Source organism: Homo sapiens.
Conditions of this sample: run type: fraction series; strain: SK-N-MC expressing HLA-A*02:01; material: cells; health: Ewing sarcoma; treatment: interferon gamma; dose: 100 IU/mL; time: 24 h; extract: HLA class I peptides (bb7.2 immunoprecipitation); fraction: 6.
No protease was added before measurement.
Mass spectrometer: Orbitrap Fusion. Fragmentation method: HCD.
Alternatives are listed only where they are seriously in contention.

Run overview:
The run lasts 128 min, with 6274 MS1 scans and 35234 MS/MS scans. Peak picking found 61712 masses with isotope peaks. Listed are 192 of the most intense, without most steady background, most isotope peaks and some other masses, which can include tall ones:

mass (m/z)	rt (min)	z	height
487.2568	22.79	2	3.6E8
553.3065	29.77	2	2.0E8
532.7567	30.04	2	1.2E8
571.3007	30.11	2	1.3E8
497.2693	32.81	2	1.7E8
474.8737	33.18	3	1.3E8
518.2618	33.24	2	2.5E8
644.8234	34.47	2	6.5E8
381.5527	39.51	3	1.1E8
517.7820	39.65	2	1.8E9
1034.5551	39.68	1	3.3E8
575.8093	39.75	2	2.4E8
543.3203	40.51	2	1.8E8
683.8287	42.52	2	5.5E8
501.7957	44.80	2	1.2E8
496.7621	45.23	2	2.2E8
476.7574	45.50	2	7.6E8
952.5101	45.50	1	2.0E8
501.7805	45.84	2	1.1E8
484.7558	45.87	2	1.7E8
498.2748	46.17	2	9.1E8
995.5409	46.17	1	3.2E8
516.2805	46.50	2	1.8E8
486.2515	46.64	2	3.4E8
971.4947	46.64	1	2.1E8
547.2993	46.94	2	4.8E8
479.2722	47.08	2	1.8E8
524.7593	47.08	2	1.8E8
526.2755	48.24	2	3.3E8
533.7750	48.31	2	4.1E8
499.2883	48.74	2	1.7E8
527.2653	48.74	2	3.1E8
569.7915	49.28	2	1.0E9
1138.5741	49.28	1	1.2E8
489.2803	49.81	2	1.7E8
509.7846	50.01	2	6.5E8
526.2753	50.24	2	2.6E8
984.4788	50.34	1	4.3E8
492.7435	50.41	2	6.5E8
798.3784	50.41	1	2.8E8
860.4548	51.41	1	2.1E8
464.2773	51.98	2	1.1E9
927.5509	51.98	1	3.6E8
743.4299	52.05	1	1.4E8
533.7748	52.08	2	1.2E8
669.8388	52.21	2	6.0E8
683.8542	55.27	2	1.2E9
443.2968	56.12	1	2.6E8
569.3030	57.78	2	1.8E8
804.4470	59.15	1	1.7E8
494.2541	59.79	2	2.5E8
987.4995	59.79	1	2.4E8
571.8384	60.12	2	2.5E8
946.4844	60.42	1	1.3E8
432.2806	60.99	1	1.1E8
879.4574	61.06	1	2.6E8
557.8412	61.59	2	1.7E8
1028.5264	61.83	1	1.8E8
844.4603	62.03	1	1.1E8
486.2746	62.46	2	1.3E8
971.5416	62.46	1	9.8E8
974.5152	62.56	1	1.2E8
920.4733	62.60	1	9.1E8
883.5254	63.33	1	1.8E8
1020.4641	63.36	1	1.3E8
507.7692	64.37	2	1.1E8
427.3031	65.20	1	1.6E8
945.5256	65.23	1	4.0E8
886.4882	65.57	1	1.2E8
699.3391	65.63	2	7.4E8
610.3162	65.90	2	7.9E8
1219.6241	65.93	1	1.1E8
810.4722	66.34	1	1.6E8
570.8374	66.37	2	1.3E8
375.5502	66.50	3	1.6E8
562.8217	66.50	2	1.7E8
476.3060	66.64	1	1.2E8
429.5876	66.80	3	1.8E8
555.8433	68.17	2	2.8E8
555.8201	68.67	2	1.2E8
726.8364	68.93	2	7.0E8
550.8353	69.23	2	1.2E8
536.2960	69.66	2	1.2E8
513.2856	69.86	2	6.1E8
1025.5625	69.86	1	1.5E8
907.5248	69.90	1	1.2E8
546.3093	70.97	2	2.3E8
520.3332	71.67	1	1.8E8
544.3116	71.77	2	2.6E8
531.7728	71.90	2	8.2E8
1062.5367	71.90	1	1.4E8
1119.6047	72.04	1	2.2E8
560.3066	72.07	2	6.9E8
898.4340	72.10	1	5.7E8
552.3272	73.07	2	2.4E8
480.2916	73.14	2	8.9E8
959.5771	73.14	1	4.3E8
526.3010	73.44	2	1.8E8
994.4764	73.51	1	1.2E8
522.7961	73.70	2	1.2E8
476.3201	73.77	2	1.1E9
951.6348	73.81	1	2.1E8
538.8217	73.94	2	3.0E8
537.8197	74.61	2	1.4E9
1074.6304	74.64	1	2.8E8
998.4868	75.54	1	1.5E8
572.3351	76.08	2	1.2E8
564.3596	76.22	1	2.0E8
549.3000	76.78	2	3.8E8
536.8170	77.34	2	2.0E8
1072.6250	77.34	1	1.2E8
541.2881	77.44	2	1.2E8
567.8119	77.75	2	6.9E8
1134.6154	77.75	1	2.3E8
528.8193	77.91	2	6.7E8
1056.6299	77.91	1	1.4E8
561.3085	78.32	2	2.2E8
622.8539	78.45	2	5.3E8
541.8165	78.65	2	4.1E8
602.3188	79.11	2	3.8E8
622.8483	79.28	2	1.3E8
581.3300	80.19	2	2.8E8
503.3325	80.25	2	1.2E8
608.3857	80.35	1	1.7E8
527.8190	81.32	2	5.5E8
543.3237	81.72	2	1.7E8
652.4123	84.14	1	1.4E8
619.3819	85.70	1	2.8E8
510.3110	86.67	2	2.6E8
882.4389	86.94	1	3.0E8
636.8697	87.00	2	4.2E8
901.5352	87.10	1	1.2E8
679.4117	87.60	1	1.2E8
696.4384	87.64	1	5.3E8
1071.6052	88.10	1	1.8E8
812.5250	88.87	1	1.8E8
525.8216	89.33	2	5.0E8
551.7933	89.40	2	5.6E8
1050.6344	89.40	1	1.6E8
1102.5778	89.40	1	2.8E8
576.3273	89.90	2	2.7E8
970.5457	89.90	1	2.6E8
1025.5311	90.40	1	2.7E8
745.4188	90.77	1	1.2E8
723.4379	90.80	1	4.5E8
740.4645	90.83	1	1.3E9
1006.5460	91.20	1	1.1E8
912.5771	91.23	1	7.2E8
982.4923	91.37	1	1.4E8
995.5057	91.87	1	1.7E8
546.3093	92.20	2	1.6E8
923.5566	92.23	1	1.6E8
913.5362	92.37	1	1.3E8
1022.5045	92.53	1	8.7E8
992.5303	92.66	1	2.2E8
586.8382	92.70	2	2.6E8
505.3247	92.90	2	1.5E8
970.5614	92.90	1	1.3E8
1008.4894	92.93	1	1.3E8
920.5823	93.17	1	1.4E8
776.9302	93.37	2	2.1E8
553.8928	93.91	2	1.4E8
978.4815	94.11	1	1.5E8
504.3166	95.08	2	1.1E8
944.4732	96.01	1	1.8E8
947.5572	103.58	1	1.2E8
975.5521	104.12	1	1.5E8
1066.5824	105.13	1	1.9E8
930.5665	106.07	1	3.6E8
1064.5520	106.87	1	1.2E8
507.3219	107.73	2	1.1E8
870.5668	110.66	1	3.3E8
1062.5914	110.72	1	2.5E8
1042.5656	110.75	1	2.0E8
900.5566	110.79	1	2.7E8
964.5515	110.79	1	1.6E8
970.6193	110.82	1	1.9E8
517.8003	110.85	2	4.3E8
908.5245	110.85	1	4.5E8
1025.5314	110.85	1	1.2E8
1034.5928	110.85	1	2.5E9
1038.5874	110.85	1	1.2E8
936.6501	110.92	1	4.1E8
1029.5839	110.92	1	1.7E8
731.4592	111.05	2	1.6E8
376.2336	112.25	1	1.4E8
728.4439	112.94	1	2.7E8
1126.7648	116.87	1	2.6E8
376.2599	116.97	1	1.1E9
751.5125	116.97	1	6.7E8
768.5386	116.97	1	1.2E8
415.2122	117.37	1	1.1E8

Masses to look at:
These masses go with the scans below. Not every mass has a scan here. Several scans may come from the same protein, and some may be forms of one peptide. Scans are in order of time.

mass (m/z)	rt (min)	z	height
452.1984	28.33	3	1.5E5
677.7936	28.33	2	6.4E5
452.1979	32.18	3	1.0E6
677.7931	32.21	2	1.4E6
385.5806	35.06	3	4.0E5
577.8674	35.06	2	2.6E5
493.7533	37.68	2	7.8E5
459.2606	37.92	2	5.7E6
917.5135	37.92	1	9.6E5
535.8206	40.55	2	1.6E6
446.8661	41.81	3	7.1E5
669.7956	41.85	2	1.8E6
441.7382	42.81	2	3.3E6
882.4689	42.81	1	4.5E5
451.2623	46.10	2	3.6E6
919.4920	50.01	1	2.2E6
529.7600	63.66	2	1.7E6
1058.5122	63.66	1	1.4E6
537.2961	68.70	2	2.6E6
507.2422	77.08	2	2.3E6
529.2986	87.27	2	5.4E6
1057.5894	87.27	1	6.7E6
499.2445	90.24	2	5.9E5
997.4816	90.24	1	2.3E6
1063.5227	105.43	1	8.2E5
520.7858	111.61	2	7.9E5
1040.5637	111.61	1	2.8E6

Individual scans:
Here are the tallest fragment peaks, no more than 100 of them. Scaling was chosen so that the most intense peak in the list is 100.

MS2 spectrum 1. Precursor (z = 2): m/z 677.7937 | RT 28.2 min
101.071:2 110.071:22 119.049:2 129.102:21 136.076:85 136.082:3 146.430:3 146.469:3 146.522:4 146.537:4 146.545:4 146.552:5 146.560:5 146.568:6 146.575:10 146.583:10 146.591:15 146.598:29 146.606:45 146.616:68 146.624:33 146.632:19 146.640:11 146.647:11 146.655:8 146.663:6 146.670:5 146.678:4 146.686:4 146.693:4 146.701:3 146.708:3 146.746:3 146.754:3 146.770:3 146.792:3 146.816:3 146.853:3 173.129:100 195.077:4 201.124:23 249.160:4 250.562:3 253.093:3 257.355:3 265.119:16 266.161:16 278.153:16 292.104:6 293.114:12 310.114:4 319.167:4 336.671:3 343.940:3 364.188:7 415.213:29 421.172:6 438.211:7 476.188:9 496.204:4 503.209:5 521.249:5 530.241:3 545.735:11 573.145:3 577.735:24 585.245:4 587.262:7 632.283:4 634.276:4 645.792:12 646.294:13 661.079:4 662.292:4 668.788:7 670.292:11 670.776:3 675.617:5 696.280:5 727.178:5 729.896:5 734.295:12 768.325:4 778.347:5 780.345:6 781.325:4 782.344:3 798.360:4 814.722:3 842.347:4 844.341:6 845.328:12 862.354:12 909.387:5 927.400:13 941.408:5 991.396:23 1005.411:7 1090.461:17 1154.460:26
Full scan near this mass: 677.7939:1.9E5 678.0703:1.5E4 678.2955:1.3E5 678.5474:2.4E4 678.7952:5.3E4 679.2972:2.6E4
Sequences that fit:
- SLYEQM[Oxidation]GDHKM (confident)
Source protein: General transcription factor 3C polypeptide 3 (GTF3C3, Q9Y5Q9)
Fragment assignments:
278.15: y2+
415.21: y3+
530.24: y4+
587.26: y5+
734.30: y6+
862.35: y7+
991.40: y8+
496.20: y8++
1154.46: y9+
577.74: y9++
634.28: y10++
201.12: b2+
364.19: b3+
768.33: b6+
798.36: y7-CH4SO+
844.34: y7-H2O+
845.33: y7-NH3+
927.40: y8-CH4SO+
1090.46: y9-CH4SO+
545.74: y9-CH4SO++
173.13: a2+
645.79: p-CH4SO++
668.79: p-H2O++
310.11: internal GDH
421.17: internal YEQ
438.21: internal GDHK
101.07: imm Q
110.07: imm H
136.08: imm Y
646.29: p-CH4SO++ 13C

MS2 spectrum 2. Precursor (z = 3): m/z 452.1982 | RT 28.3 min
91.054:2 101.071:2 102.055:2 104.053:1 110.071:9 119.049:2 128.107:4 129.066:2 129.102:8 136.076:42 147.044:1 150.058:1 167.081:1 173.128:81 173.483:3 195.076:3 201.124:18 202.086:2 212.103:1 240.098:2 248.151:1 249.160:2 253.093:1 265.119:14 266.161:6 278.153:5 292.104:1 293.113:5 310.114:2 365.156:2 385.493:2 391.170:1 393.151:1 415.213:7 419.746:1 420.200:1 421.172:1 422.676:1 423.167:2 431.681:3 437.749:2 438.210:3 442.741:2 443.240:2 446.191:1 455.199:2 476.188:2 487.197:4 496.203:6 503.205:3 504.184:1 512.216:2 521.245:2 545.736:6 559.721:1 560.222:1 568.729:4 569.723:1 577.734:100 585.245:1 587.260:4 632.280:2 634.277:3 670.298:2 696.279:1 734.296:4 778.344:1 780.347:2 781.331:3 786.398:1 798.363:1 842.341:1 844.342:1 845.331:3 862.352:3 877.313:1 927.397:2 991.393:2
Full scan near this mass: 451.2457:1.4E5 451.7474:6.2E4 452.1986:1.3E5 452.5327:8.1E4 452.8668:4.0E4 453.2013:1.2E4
Same neutral mass as scan 1, at another charge and at about the same time. Shared peaks include scan 1's y3+, y5+, y6+, y7+, y8+, y8++, y9++ and y10++.
Sequences that fit:
- SLYEQM[Oxidation]GDHKM (confident)
Source protein: General transcription factor 3C polypeptide 3 (GTF3C3, Q9Y5Q9)
Fragment assignments:
150.06: y1+
278.15: y2+
415.21: y3+
587.26: y5+
734.30: y6+
862.35: y7+
431.68: y7++
991.39: y8+
496.20: y8++
577.73: y9++
385.49: y9+++
634.28: y10++
201.12: b2+
670.30: y6-CH4SO+
844.34: y7-H2O+
845.33: y7-NH3+
422.68: y7-H2O++
423.17: y7-NH3++
927.40: y8-CH4SO+
487.20: y8-H2O++
545.74: y9-CH4SO++
568.73: y9-H2O++
173.13: a2+
446.19: p-H2O+++
253.09: internal DH
265.12: internal YE-CO
266.16: internal HK
293.11: internal YE
310.11: internal GDH
421.17: internal YEQ
438.21: internal GDHK
101.07: imm Q
102.06: imm E
104.05: imm M
110.07: imm H
136.08: imm Y

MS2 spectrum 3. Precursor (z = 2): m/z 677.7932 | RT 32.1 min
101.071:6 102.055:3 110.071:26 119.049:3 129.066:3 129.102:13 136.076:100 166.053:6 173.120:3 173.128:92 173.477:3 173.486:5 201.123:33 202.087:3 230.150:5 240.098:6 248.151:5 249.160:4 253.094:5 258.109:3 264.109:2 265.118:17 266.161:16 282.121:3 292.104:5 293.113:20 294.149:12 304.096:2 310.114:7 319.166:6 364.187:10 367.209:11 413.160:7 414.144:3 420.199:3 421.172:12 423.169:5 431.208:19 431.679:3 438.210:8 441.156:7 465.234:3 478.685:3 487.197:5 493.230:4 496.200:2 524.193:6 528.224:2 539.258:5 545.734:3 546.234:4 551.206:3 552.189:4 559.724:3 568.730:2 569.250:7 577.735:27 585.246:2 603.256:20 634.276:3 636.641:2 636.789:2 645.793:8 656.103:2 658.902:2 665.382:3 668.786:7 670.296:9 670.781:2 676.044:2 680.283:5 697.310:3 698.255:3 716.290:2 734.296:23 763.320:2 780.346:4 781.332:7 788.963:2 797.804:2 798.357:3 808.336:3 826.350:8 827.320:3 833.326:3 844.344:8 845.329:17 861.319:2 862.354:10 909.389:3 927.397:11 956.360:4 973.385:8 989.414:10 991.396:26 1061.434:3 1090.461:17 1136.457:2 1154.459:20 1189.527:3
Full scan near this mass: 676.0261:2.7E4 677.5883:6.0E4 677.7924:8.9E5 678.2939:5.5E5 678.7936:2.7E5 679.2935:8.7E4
The same neutral mass as scan 2, at another charge, but 4 min later. A modification may sit on another residue here, which would move the fragments between the two sites. The peaks in common include that scan's b2+, y6+, y7+, y7++, y8+, y8++, y9++ and y10++.
Sequences that fit:
- SLYEQMGDHKM[Oxidation] (confident)
Source protein: General transcription factor 3C polypeptide 3 (GTF3C3, Q9Y5Q9)
Fragment assignments:
166.05: y1+
294.15: y2+
431.21: y3+
546.23: y4+
603.26: y5+
734.30: y6+
862.35: y7+
431.68: y7++
991.40: y8+
496.20: y8++
1154.46: y9+
577.74: y9++
634.28: y10++
201.12: b2+
364.19: b3+
493.23: b4+
1061.43: b9+
1189.53: b10+
230.15: y2-CH4SO+
367.21: y3-CH4SO+
528.22: y4-H2O+
539.26: y5-CH4SO+
585.25: y5-H2O+
670.30: y6-CH4SO+
716.29: y6-H2O+
798.36: y7-CH4SO+
844.34: y7-H2O+
845.33: y7-NH3+
423.17: y7-NH3++
927.40: y8-CH4SO+
973.39: y8-H2O+
487.20: y8-H2O++
1090.46: y9-CH4SO+
1136.46: y9-H2O+
545.73: y9-CH4SO++
568.73: y9-H2O++
173.13: a2+
465.23: a4+
645.79: p-CH4SO++
668.79: p-H2O++
240.10: internal EQ-H2O
253.09: internal DH
258.11: internal EQ
265.12: internal YE-CO
266.16: internal HK
293.11: internal YE
304.10: internal MGD
310.11: internal GDH
421.17: internal YEQ
438.21: internal GDHK
441.16: internal MGDH
101.07: imm Q
102.06: imm E
110.07: imm H
136.08: imm Y

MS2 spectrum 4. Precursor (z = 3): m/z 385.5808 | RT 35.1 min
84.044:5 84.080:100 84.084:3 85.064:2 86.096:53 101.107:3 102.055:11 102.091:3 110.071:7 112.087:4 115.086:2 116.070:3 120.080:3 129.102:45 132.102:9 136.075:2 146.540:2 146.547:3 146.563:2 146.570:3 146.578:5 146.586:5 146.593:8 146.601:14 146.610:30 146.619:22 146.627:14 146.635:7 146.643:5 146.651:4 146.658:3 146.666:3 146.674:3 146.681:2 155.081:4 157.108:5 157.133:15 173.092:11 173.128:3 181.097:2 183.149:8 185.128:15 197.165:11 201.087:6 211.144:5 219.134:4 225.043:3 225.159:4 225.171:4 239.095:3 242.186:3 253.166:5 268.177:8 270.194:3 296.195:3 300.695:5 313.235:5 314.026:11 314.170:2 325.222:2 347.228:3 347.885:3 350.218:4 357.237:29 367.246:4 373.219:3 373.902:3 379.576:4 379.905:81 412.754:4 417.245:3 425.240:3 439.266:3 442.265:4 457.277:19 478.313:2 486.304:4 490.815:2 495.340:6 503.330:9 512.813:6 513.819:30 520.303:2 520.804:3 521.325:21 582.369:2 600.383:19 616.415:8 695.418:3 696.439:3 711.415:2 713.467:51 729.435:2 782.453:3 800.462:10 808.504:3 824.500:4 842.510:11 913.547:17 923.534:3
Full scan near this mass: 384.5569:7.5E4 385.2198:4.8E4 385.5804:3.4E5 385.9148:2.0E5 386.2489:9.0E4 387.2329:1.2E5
Sequences that fit:
- KLAEPLRKSL (confident)
Source protein: Outer kinetochore KNL1 complex subunit KNL1 (KNL1, Q8NG31)
Fragment assignments:
132.10: y1+
219.13: y2+
347.23: y3+
503.33: y4+
616.42: y5+
713.47: y6+
357.24: y6++
842.51: y7+
913.55: y8+
457.28: y8++
513.82: y9++
242.19: b2+
442.27: b4+
808.50: b7+
486.30: y4-NH3+
696.44: y6-NH3+
824.50: y7-H2O+
412.75: y7-H2O++
225.16: b2-NH3+
296.20: b3-NH3+
425.24: b4-NH3+
101.11: a1+
379.58: p-H2O+++
379.91: p-NH3+++
314.17: internal LAE
367.25: internal PLR
495.34: internal PLRK
582.37: internal PLRKS
84.04: imm E-H2O
84.08: imm K-NH3
86.10: imm L/I
102.06: imm E
112.09: imm R-NH3

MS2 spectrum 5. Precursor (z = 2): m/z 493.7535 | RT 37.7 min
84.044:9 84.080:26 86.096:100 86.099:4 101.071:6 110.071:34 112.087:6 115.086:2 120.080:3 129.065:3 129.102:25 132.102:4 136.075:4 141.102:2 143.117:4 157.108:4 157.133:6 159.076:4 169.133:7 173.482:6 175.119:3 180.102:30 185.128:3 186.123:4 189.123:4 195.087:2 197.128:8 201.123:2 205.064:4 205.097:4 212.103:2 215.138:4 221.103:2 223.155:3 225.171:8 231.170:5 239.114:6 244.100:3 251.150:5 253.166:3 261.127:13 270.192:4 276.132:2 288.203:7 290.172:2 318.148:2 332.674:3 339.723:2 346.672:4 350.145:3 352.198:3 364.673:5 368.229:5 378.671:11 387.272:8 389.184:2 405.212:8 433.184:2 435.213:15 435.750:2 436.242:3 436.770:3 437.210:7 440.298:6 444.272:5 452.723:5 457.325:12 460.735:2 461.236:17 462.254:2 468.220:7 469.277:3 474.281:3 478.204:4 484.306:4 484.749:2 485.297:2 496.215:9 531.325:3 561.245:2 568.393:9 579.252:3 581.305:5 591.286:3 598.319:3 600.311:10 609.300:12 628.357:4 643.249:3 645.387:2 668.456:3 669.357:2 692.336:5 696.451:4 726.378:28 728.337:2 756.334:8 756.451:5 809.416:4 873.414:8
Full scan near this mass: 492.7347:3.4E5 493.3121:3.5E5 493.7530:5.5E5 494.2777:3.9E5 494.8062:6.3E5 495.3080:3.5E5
Sequences that fit:
- IM[Oxidation]GAETHIV (confident)
Source protein: Outer kinetochore KNL1 complex subunit KNL1 (KNL1, Q8NG31)
Fragment assignments:
231.17: y2+
368.23: y3+
469.28: y4+
598.32: y5+
669.36: y6+
726.38: y7+
873.41: y8+
437.21: y8++
261.13: b2+
318.15: b3+
389.18: b4+
756.33: b7+
378.67: b7++
435.21: b8++
809.42: y8-CH4SO+
405.21: y8-CH4SO++
197.13: b2-CH4SO+
692.34: b7-CH4SO+
728.34: a7+
484.75: p-H2O++
352.20: internal THI
84.04: imm E-H2O
86.10: imm L/I
110.07: imm H

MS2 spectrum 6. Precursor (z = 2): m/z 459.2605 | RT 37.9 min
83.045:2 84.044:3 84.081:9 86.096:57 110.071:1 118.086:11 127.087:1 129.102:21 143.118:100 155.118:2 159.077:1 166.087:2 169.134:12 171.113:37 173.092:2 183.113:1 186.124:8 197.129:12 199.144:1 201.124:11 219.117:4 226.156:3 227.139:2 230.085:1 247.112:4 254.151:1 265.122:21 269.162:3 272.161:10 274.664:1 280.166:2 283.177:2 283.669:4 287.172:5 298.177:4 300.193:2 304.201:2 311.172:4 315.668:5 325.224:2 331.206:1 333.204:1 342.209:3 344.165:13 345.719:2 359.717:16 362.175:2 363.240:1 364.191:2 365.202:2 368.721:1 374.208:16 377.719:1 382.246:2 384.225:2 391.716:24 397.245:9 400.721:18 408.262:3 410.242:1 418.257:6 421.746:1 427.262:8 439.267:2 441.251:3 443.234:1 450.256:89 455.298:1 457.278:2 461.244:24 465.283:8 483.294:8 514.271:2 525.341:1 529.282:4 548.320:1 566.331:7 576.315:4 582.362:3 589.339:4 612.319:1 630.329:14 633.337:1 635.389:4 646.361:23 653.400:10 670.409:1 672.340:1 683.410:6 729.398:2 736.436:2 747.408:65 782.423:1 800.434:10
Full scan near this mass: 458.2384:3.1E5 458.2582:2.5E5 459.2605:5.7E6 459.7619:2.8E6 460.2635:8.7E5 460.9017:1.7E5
Sequences that fit:
- GLTGKPVM[Oxidation]V (confident)
Source protein: Small nuclear ribonucleoprotein F (SNRPF, P62306)
Fragment assignments:
118.09: y1+
265.12: y2+
364.19: y3+
461.24: y4+
589.34: y5+
646.36: y6+
747.41: y7+
374.21: y7++
171.11: b2+
272.16: b3+
457.28: b5+
653.40: b7+
800.43: b8+
400.72: b8++
201.12: y2-CH4SO+
247.11: y2-H2O+
300.19: y3-CH4SO+
397.25: y4-CH4SO+
443.23: y4-H2O+
525.34: y5-CH4SO+
582.36: y6-CH4SO+
683.41: y7-CH4SO+
729.40: y7-H2O+
342.21: y7-CH4SO++
365.20: y7-H2O++
421.75: y8-H2O++
254.15: b3-H2O+
311.17: b4-H2O+
439.27: b5-H2O+
635.39: b7-H2O+
736.44: b8-CH4SO+
782.42: b8-H2O+
391.72: b8-H2O++
143.12: a2+
427.26: p-CH4SO++
450.26: p-H2O++
159.08: internal TG
169.13: internal PV-CO
186.12: internal GK
197.13: internal PV
226.16: internal KP
269.16: internal TGK-H2O
283.18: internal GKP
287.17: internal TGK
325.22: internal KPV
344.17: internal PVM[Oxidation]
382.25: internal GKPV
384.23: internal TGKP
84.08: imm K-NH3
86.10: imm L/I

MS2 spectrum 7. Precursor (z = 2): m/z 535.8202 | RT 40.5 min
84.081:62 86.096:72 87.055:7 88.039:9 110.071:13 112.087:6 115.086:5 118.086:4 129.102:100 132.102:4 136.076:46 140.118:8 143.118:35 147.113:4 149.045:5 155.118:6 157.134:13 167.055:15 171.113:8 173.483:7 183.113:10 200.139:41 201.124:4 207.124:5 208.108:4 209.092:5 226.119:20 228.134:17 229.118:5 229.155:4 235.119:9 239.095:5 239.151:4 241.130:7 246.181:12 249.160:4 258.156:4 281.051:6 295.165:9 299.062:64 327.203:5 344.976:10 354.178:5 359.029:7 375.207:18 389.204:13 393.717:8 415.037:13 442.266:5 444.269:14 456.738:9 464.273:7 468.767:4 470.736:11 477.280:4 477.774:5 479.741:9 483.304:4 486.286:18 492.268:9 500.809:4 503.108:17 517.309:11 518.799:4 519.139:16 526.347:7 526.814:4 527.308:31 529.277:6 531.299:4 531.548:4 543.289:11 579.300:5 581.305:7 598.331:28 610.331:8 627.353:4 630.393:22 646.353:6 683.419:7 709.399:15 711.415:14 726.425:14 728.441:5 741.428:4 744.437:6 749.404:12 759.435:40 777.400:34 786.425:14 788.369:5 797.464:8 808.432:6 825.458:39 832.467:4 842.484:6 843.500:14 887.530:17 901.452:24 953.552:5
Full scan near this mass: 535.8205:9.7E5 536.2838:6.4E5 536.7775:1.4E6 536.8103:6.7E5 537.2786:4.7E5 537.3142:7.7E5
Sequences that fit:
- NLVRDINKV (confident)
Source protein: Ski-like protein (SKIL, P12757)
Fragment assignments:
118.09: y1+
246.18: y2+
744.44: y6+
843.50: y7+
228.13: b2+
327.20: b3+
483.30: b4+
598.33: b5+
711.42: b6+
825.46: b7+
953.55: b8+
477.28: b8++
229.16: y2-NH3+
726.43: y6-H2O+
581.31: b5-NH3+
808.43: b7-NH3+
468.77: b8-NH3++
87.06: a1+
200.14: a2+
683.42: a6+
797.46: a7+
526.81: p-H2O++
527.31: p-NH3++
84.08: imm K-NH3
86.10: imm L/I
88.04: imm D
112.09: imm R-NH3
Another precursor seems to contribute: GLDTRPHYI [z=2] - y1+ 132.10, b2+ 171.11, y2+ 295.17, y4+ 529.28, b5+ 543.29, b7+ 777.40, y6+ 786.43, y7+ 901.45

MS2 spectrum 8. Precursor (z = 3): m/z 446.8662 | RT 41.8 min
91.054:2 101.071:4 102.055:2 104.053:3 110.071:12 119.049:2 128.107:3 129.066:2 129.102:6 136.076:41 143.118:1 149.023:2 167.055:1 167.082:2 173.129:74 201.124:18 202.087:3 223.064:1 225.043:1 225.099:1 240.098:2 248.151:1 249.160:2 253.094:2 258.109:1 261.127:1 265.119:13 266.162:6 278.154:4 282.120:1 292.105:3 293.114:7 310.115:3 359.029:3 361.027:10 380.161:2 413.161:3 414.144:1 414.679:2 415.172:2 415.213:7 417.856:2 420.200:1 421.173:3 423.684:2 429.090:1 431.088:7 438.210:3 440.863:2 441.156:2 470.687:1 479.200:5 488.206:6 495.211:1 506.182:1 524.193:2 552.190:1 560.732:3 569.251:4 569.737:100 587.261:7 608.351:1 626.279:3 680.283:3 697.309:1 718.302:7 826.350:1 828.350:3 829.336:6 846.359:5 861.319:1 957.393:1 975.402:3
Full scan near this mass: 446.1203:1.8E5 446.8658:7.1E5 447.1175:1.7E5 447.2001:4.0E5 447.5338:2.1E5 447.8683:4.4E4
Relative to scan 3, this peptide measures about 16.00 Da lighter. The peaks in common include scan 3's b2+. Shifted by that mass: scan 3's y2+ to 278.15, y3+ to 415.21, y5+ to 587.26, y6+ to 718.30, y7+ to 846.36.
Sequences that fit:
- SLYEQMGDHKM (confident)
Source protein: General transcription factor 3C polypeptide 3 (GTF3C3, Q9Y5Q9)
Fragment assignments:
278.15: y2+
415.21: y3+
587.26: y5+
718.30: y6+
846.36: y7+
423.68: y7++
975.40: y8+
488.21: y8++
569.74: y9++
380.16: y9+++
626.28: y10++
417.86: y10+++
201.12: b2+
261.13: y2-NH3+
569.25: y5-H2O+
828.35: y7-H2O+
829.34: y7-NH3+
414.68: y7-H2O++
415.17: y7-NH3++
957.39: y8-H2O+
479.20: y8-H2O++
560.73: y9-H2O++
173.13: a2+
440.86: p-H2O+++
225.10: internal DH-CO
240.10: internal EQ-H2O
253.09: internal DH
258.11: internal EQ
265.12: internal YE-CO
266.16: internal HK
293.11: internal YE
310.12: internal GDH
421.17: internal YEQ
438.21: internal GDHK
441.16: internal MGDH
101.07: imm Q
102.06: imm E
104.05: imm M
110.07: imm H
136.08: imm Y

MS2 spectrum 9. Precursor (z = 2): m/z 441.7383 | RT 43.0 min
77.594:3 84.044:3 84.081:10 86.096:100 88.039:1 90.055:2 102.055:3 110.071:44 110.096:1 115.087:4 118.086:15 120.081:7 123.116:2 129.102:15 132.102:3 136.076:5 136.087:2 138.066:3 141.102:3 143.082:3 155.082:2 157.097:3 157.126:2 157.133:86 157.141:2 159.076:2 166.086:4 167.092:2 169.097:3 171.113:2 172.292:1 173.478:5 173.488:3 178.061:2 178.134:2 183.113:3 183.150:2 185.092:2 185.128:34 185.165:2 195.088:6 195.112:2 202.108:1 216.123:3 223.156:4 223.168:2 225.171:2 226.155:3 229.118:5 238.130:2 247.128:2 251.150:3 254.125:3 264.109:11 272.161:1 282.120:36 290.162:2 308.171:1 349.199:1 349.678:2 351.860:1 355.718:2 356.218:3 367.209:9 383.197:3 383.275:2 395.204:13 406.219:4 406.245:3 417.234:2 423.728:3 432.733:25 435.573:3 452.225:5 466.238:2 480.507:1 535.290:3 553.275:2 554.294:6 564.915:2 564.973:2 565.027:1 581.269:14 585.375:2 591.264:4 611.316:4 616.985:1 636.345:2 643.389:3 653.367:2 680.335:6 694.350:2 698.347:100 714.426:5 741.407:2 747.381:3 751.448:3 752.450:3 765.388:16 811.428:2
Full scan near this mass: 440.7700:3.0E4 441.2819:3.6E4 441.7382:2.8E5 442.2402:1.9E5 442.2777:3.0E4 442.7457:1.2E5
Sequences that fit:
- ALSGHLGEV (confident)
Source protein: Small nuclear ribonucleoprotein F (SNRPF, P62306)
Fragment assignments:
118.09: y1+
247.13: y2+
417.23: y4+
554.29: y5+
611.32: y6+
698.35: y7+
349.68: y7++
811.43: y8+
406.22: y8++
185.13: b2+
272.16: b3+
466.24: b5+
290.16: b6++
636.35: b7+
765.39: b8+
383.20: b8++
229.12: y2-H2O+
680.34: y7-H2O+
747.38: b8-H2O+
157.13: a2+
432.73: p-H2O++
167.09: internal GH-CO
171.11: internal LG
195.09: internal GH
223.16: internal HL-CO
251.15: internal HL
264.11: internal SGH-H2O
282.12: internal SGH
308.17: internal GHL
395.20: internal LSGH
84.04: imm E-H2O
86.10: imm L/I
102.06: imm E
110.07: imm H

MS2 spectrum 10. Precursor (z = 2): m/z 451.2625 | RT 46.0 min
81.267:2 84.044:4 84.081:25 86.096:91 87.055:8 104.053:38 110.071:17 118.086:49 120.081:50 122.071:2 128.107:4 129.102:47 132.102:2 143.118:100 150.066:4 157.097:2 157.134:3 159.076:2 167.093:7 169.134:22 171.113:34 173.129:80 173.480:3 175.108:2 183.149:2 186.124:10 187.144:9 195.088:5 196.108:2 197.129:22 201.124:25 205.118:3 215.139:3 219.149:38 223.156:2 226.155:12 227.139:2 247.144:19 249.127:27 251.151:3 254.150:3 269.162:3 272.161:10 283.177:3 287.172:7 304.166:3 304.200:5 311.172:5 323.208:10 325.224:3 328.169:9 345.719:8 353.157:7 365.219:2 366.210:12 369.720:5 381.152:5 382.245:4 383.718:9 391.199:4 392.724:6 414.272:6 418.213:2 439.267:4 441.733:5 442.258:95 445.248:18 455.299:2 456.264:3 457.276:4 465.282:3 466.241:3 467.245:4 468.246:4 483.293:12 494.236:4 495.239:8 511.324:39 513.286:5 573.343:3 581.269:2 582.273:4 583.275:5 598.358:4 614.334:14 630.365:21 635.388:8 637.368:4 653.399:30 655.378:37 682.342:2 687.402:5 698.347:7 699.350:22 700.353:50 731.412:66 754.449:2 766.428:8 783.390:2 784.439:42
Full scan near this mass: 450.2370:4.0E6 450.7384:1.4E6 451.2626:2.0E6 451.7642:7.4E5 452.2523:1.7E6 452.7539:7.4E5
Compared with scan 6, the neutral mass is about 16.00 Da lighter. Shared peaks include that scan's b2+, b3+, b5+, b7+ and y1+. Moved by the same mass, divided by the ion's charge: scan 6's b8+ to 784.44, b8++ to 392.72, y2+ to 249.13, y4+ to 445.25, y5+ to 573.34.
Sequences that fit:
- GLTGKPVMV (confident)
Source protein: Small nuclear ribonucleoprotein F (SNRPF, P62306)
Fragment assignments:
118.09: y1+
249.13: y2+
445.25: y4+
573.34: y5+
287.17: y5++
630.37: y6+
731.41: y7+
366.21: y7++
171.11: b2+
272.16: b3+
457.28: b5+
653.40: b7+
784.44: b8+
392.72: b8++
254.15: b3-H2O+
311.17: b4-H2O+
439.27: b5-H2O+
635.39: b7-H2O+
766.43: b8-H2O+
383.72: b8-H2O++
143.12: a2+
442.26: p-H2O++
159.08: internal TG
169.13: internal PV-CO
186.12: internal GK
187.14: internal LT-CO
197.13: internal PV
215.14: internal LT
226.16: internal KP
283.18: internal GKP
325.22: internal KPV
328.17: internal PVM
382.25: internal GKPV
456.26: internal KPVM
84.08: imm K-NH3
86.10: imm L/I
104.05: imm M

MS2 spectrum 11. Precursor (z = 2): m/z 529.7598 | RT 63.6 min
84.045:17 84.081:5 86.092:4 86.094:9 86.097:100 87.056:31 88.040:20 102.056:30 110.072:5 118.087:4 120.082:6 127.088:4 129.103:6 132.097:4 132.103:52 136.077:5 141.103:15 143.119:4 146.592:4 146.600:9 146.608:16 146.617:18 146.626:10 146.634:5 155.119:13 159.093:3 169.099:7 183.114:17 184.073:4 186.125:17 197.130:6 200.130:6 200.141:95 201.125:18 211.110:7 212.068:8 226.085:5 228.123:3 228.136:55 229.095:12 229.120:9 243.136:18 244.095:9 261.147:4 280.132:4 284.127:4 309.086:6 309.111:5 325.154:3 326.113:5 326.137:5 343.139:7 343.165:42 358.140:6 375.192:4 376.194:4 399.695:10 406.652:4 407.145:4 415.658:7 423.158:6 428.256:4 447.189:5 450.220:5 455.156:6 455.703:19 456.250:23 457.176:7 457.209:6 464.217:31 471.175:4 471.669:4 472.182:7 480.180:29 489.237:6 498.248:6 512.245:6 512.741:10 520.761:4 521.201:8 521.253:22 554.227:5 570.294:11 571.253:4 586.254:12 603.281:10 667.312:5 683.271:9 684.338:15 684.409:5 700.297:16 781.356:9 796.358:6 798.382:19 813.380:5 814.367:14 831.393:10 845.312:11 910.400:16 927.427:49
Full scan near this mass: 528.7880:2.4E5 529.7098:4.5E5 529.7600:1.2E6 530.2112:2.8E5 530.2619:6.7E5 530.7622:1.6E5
Sequences that fit:
- NIDINNNEL (confident)
Source protein: Outer kinetochore KNL1 complex subunit KNL1 (KNL1, Q8NG31)
Fragment assignments:
132.10: y1+
261.15: y2+
375.19: y3+
489.24: y4+
603.28: y5+
831.39: y7+
228.14: b2+
343.17: b3+
456.25: b4+
570.29: b5+
684.34: b6+
798.38: b7+
927.43: b8+
243.14: y2-H2O+
586.25: y5-NH3+
813.38: y7-H2O+
814.37: y7-NH3+
211.11: b2-NH3+
325.15: b3-H2O+
326.14: b3-NH3+
667.31: b6-NH3+
781.36: b7-NH3+
910.40: b8-NH3+
87.06: a1+
200.14: a2+
428.26: a4+
520.76: p-H2O++
521.25: p-NH3++
201.13: internal ID-CO
226.09: internal NE-H2O
229.10: internal NN
229.12: internal ID
244.10: internal NE
343.14: internal NNN
358.14: internal NNE
457.21: internal DINN
472.18: internal NNNE
84.05: imm E-H2O
86.10: imm L/I
88.04: imm D
102.06: imm E

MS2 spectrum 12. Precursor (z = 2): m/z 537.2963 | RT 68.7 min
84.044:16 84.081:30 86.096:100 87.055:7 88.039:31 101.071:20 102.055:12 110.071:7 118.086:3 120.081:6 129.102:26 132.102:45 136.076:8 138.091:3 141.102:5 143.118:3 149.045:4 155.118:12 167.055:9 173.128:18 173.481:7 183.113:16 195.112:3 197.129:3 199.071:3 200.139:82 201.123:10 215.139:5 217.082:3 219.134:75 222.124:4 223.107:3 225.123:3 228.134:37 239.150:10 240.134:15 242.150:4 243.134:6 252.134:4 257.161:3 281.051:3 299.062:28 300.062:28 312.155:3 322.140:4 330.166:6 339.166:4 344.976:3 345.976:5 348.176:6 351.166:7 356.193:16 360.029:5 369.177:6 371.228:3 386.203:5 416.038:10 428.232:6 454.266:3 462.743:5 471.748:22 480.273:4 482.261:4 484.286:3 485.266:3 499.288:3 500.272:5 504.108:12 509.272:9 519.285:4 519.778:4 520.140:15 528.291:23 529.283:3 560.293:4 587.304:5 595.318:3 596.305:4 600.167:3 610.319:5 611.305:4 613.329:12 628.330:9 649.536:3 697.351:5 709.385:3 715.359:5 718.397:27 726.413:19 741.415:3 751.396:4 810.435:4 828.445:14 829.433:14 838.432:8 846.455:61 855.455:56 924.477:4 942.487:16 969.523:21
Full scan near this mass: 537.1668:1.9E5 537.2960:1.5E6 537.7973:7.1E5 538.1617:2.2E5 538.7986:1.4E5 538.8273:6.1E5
Sequences that fit:
- NLQKELESL (confident)
Source protein: Ski-like protein (SKIL, P12757)
Fragment assignments:
132.10: y1+
219.13: y2+
348.18: y3+
718.40: y6+
846.46: y7+
480.27: y8++
228.13: b2+
356.19: b3+
484.29: b4+
613.33: b5+
726.41: b6+
855.46: b7+
428.23: b7++
942.49: b8+
471.75: b8++
201.12: y2-H2O+
330.17: y3-H2O+
828.45: y7-H2O+
829.43: y7-NH3+
339.17: b3-NH3+
595.32: b5-H2O+
596.31: b5-NH3+
709.39: b6-NH3+
838.43: b7-NH3+
924.48: b8-H2O+
462.74: b8-H2O++
87.06: a1+
200.14: a2+
528.29: p-H2O++
199.07: internal ES-H2O
215.14: internal EL-CO
217.08: internal ES
225.12: internal EL-H2O
242.15: internal LQ
243.13: internal EL
257.16: internal QK
371.23: internal KEL
386.20: internal QKE
499.29: internal LQKE
500.27: internal KELE
84.04: imm E-H2O
84.08: imm K-NH3
86.10: imm L/I
101.07: imm Q
102.06: imm E

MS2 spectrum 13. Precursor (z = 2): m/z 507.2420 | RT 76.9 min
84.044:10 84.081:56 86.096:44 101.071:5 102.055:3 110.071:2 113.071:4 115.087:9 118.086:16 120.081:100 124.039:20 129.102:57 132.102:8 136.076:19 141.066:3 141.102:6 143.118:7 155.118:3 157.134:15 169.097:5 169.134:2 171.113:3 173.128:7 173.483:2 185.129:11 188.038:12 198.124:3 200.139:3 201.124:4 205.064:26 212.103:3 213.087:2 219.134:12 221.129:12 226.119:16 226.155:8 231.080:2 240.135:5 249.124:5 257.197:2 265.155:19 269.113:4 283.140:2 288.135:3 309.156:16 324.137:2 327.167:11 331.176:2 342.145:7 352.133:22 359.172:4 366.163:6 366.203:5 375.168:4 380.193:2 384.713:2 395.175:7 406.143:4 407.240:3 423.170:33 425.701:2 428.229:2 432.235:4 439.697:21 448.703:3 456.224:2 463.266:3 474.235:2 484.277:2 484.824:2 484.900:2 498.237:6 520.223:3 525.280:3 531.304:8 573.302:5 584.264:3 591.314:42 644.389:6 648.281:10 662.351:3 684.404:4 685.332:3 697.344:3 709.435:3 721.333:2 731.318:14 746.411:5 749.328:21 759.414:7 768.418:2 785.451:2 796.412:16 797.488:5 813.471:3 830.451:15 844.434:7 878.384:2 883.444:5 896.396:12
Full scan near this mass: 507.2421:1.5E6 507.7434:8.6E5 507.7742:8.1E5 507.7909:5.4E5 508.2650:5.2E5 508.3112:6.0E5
Sequences that fit:
- GM[Oxidation]FAPQTFV (confident)
Source protein: Ski-like protein (SKIL, P12757)
Fragment assignments:
118.09: y1+
265.16: y2+
366.20: y3+
591.31: y5+
662.35: y6+
205.06: b2+
352.13: b3+
423.17: b4+
520.22: b5+
648.28: b6+
749.33: b7+
896.40: b8+
573.30: y5-H2O+
141.07: b2-CH4SO+
288.14: b3-CH4SO+
359.17: b4-CH4SO+
456.22: b5-CH4SO+
685.33: b7-CH4SO+
731.32: b7-H2O+
878.38: b8-H2O+
324.14: a3+
395.18: a4+
721.33: a7+
498.24: p-H2O++
309.16: internal PQT-H2O
327.17: internal PQT
474.24: internal PQTF
84.04: imm Q-NH3
101.07: imm Q
120.08: imm F
Another precursor seems to contribute: ALADIVWRA [z=2] - b2+ 185.13, y3+ 432.24, b5+ 484.28, y4+ 531.30, y5+ 644.39, y6+ 759.41, y7+ 830.45

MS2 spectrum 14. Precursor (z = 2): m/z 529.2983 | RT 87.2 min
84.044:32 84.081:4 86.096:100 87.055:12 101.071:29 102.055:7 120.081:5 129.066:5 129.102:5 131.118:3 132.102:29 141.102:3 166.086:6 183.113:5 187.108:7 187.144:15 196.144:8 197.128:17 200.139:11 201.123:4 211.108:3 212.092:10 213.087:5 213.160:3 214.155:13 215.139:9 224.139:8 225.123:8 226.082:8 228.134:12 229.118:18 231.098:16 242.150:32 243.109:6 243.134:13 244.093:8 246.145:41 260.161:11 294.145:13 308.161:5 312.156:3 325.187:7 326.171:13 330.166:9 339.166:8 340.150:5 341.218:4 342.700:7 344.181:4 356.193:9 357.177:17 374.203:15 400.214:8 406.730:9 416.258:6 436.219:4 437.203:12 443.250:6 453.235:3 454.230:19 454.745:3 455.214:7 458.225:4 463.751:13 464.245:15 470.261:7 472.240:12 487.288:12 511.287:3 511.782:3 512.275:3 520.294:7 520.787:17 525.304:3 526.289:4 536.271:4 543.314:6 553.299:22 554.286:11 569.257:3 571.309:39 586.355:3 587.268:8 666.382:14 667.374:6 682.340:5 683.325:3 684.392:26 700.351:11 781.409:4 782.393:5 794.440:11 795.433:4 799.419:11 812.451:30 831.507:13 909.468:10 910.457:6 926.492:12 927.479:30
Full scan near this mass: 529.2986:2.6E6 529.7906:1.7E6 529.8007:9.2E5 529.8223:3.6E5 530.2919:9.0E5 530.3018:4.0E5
Sequences that fit:
- QLTEVLQNL (confident)
Source protein: Tetratricopeptide repeat protein 17 (TTC17, Q96AE7)
Fragment assignments:
132.10: y1+
246.15: y2+
374.20: y3+
487.29: y4+
586.36: y5+
242.15: b2+
472.24: b4+
571.31: b5+
684.39: b6+
812.45: b7+
926.49: b8+
228.13: y2-H2O+
229.12: y2-NH3+
356.19: y3-H2O+
357.18: y3-NH3+
470.26: y4-NH3+
799.42: y7-NH3+
224.14: b2-H2O+
225.12: b2-NH3+
325.19: b3-H2O+
326.17: b3-NH3+
454.23: b4-H2O+
455.21: b4-NH3+
553.30: b5-H2O+
554.29: b5-NH3+
666.38: b6-H2O+
794.44: b7-H2O+
795.43: b7-NH3+
909.47: b8-NH3+
101.07: a1+
214.16: a2+
543.31: a5+
520.29: p-H2O++
520.79: p-NH3++
213.09: internal TE-H2O
213.16: internal VL
231.10: internal TE
243.11: internal QN
312.16: internal TEV-H2O
330.17: internal TEV
341.22: internal VLQ
443.25: internal LTEV
84.04: imm E-H2O
86.10: imm L/I
87.06: imm N
102.06: imm E
Another precursor seems to contribute: TLENELVQL [z=2] - b2+ 215.14, y2+ 260.16, b3+ 344.18, b4+ 458.23, b5+ 587.27, b6+ 700.35, b8+ 927.48

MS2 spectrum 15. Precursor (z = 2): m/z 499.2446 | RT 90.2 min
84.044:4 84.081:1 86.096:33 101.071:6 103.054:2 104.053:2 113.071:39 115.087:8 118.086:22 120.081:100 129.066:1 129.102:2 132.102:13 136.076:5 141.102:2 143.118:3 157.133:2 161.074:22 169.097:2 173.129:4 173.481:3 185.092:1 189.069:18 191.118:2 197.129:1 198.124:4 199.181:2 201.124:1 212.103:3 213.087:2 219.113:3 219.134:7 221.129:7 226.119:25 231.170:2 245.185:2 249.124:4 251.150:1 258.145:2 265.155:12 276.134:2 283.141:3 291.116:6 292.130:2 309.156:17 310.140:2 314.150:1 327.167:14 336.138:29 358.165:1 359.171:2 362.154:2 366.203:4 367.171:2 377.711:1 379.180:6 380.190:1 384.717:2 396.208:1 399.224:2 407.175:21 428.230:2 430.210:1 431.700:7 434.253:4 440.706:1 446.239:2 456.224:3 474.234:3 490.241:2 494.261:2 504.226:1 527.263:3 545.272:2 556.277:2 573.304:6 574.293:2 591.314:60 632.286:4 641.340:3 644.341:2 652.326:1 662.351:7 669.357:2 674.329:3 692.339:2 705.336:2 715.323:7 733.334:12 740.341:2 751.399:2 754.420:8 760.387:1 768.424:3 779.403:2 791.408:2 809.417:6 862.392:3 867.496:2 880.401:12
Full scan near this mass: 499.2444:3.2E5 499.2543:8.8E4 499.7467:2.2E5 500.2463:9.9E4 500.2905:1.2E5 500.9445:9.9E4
Against scan 13, this peptide measures about 15.99 Da lighter. Shared peaks include that scan's y1+, y2+, y3+, y5+ and y6+. Shifted by that mass: scan 13's b2+ to 189.07, b3+ to 336.14, b4+ to 407.18, b5+ to 504.23, b6+ to 632.29.
Sequences that fit:
- GMFAPQTFV (confident)
Source protein: Ski-like protein (SKIL, P12757)
Fragment assignments:
118.09: y1+
265.16: y2+
366.20: y3+
494.26: y4+
591.31: y5+
662.35: y6+
809.42: y7+
189.07: b2+
336.14: b3+
407.18: b4+
504.23: b5+
632.29: b6+
733.33: b7+
880.40: b8+
573.30: y5-H2O+
574.29: y5-NH3+
644.34: y6-H2O+
791.41: y7-H2O+
715.32: b7-H2O+
862.39: b8-H2O+
161.07: a2+
379.18: a4+
705.34: a7+
490.24: p-H2O++
141.10: internal AP-CO
169.10: internal AP
191.12: internal FA-CO
198.12: internal PQ-CO
219.11: internal FA
221.13: internal TF-CO
226.12: internal PQ
249.12: internal TF
309.16: internal PQT-H2O
327.17: internal PQT
474.23: internal PQTF
84.04: imm Q-NH3
101.07: imm Q
104.05: imm M
120.08: imm F

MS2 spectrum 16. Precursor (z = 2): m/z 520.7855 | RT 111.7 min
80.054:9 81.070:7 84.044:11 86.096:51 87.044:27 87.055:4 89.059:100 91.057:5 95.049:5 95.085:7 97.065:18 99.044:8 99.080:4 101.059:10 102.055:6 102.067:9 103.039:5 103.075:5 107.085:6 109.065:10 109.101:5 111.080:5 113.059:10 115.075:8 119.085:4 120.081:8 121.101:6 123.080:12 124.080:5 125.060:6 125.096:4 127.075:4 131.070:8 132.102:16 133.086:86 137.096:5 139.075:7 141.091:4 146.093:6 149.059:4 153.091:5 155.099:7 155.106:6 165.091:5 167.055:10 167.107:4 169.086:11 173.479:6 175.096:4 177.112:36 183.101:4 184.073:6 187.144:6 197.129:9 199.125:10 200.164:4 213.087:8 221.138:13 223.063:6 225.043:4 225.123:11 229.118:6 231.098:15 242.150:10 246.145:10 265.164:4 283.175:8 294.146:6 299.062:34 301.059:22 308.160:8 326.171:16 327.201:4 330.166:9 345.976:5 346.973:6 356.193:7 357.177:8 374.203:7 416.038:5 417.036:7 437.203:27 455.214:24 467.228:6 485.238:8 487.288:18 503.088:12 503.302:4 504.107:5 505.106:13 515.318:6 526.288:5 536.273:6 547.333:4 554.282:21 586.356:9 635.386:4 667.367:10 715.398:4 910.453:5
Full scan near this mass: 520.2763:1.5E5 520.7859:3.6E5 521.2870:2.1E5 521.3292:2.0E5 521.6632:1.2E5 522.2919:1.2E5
Compared with scan 14, the neutral mass is about 17.03 Da lighter. Recurring here: scan 14's y1+, y2+, y3+, y4+ and y5+. Shifted by that mass: that scan's b2+ to 225.12, b4+ to 455.21, b5+ to 554.28, b6+ to 667.37.
Sequences that fit:
- [Gln->pyro-Glu]-QLTEVLQNL (confident)
Source protein: Tetratricopeptide repeat protein 17 (TTC17, Q96AE7)
Fragment assignments:
132.10: y1+
246.15: y2+
374.20: y3+
487.29: y4+
586.36: y5+
715.40: y6+
225.12: b2+
326.17: b3+
455.21: b4+
554.28: b5+
667.37: b6+
229.12: y2-NH3+
356.19: y3-H2O+
357.18: y3-NH3+
308.16: b3-H2O+
437.20: b4-H2O+
536.27: b5-H2O+
84.04: a1+
197.13: a2+
526.29: a5+
330.17: internal TEV
86.10: imm L/I
87.06: imm N
102.06: imm E

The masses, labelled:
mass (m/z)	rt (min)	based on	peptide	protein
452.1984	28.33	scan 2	SLYEQM[Oxidation]GDHKM	GTF3C3
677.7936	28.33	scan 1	SLYEQM[Oxidation]GDHKM	GTF3C3
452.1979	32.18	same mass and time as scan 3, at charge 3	SLYEQMGDHKM[Oxidation]	GTF3C3
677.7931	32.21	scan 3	SLYEQMGDHKM[Oxidation]	GTF3C3
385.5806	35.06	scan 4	KLAEPLRKSL	KNL1
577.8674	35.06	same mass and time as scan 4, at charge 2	KLAEPLRKSL	KNL1
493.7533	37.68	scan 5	IM[Oxidation]GAETHIV	KNL1
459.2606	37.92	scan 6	GLTGKPVM[Oxidation]V	SNRPF
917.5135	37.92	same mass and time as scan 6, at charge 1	GLTGKPVM[Oxidation]V	SNRPF
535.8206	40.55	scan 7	NLVRDINKV	SKIL
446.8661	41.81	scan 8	SLYEQMGDHKM	GTF3C3
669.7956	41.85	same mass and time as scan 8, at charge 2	SLYEQMGDHKM	GTF3C3
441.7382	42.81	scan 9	ALSGHLGEV	SNRPF
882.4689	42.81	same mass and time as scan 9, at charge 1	ALSGHLGEV	SNRPF
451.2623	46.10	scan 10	GLTGKPVMV	SNRPF
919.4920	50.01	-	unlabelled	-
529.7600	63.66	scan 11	NIDINNNEL	KNL1
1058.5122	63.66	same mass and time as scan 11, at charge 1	NIDINNNEL	KNL1
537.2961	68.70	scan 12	NLQKELESL	SKIL
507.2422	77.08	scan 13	GM[Oxidation]FAPQTFV	SKIL
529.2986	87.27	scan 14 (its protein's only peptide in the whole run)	QLTEVLQNL	TTC17 (rests on one peptide)
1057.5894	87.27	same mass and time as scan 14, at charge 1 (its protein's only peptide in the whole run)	QLTEVLQNL	TTC17 (rests on one peptide)
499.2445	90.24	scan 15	GMFAPQTFV	SKIL
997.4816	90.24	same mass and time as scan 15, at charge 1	GMFAPQTFV	SKIL
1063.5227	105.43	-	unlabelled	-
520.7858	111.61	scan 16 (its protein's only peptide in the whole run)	[Gln->pyro-Glu]-QLTEVLQNL	TTC17 (rests on one peptide)
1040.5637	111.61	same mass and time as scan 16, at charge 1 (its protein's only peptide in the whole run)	[Gln->pyro-Glu]-QLTEVLQNL	TTC17 (rests on one peptide)

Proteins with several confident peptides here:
- Scans 4, 5 and 11: 3 peptides of Outer kinetochore KNL1 complex subunit KNL1 (KNL1, Q8NG31). These scans cover residues 416-424, 757-766 and 2257-2265 of its 2342 residues.
- Scans 6, 9 and 10: 2 peptides of Small nuclear ribonucleoprotein F (SNRPF, P62306). These scans cover residues 13-21 and 54-62 of its 86 residues.
- Scans 7, 12, 13 and 15: 3 peptides of Ski-like protein (SKIL, P12757). These scans cover residues 296-304, 496-504 and 577-585 of its 684 residues.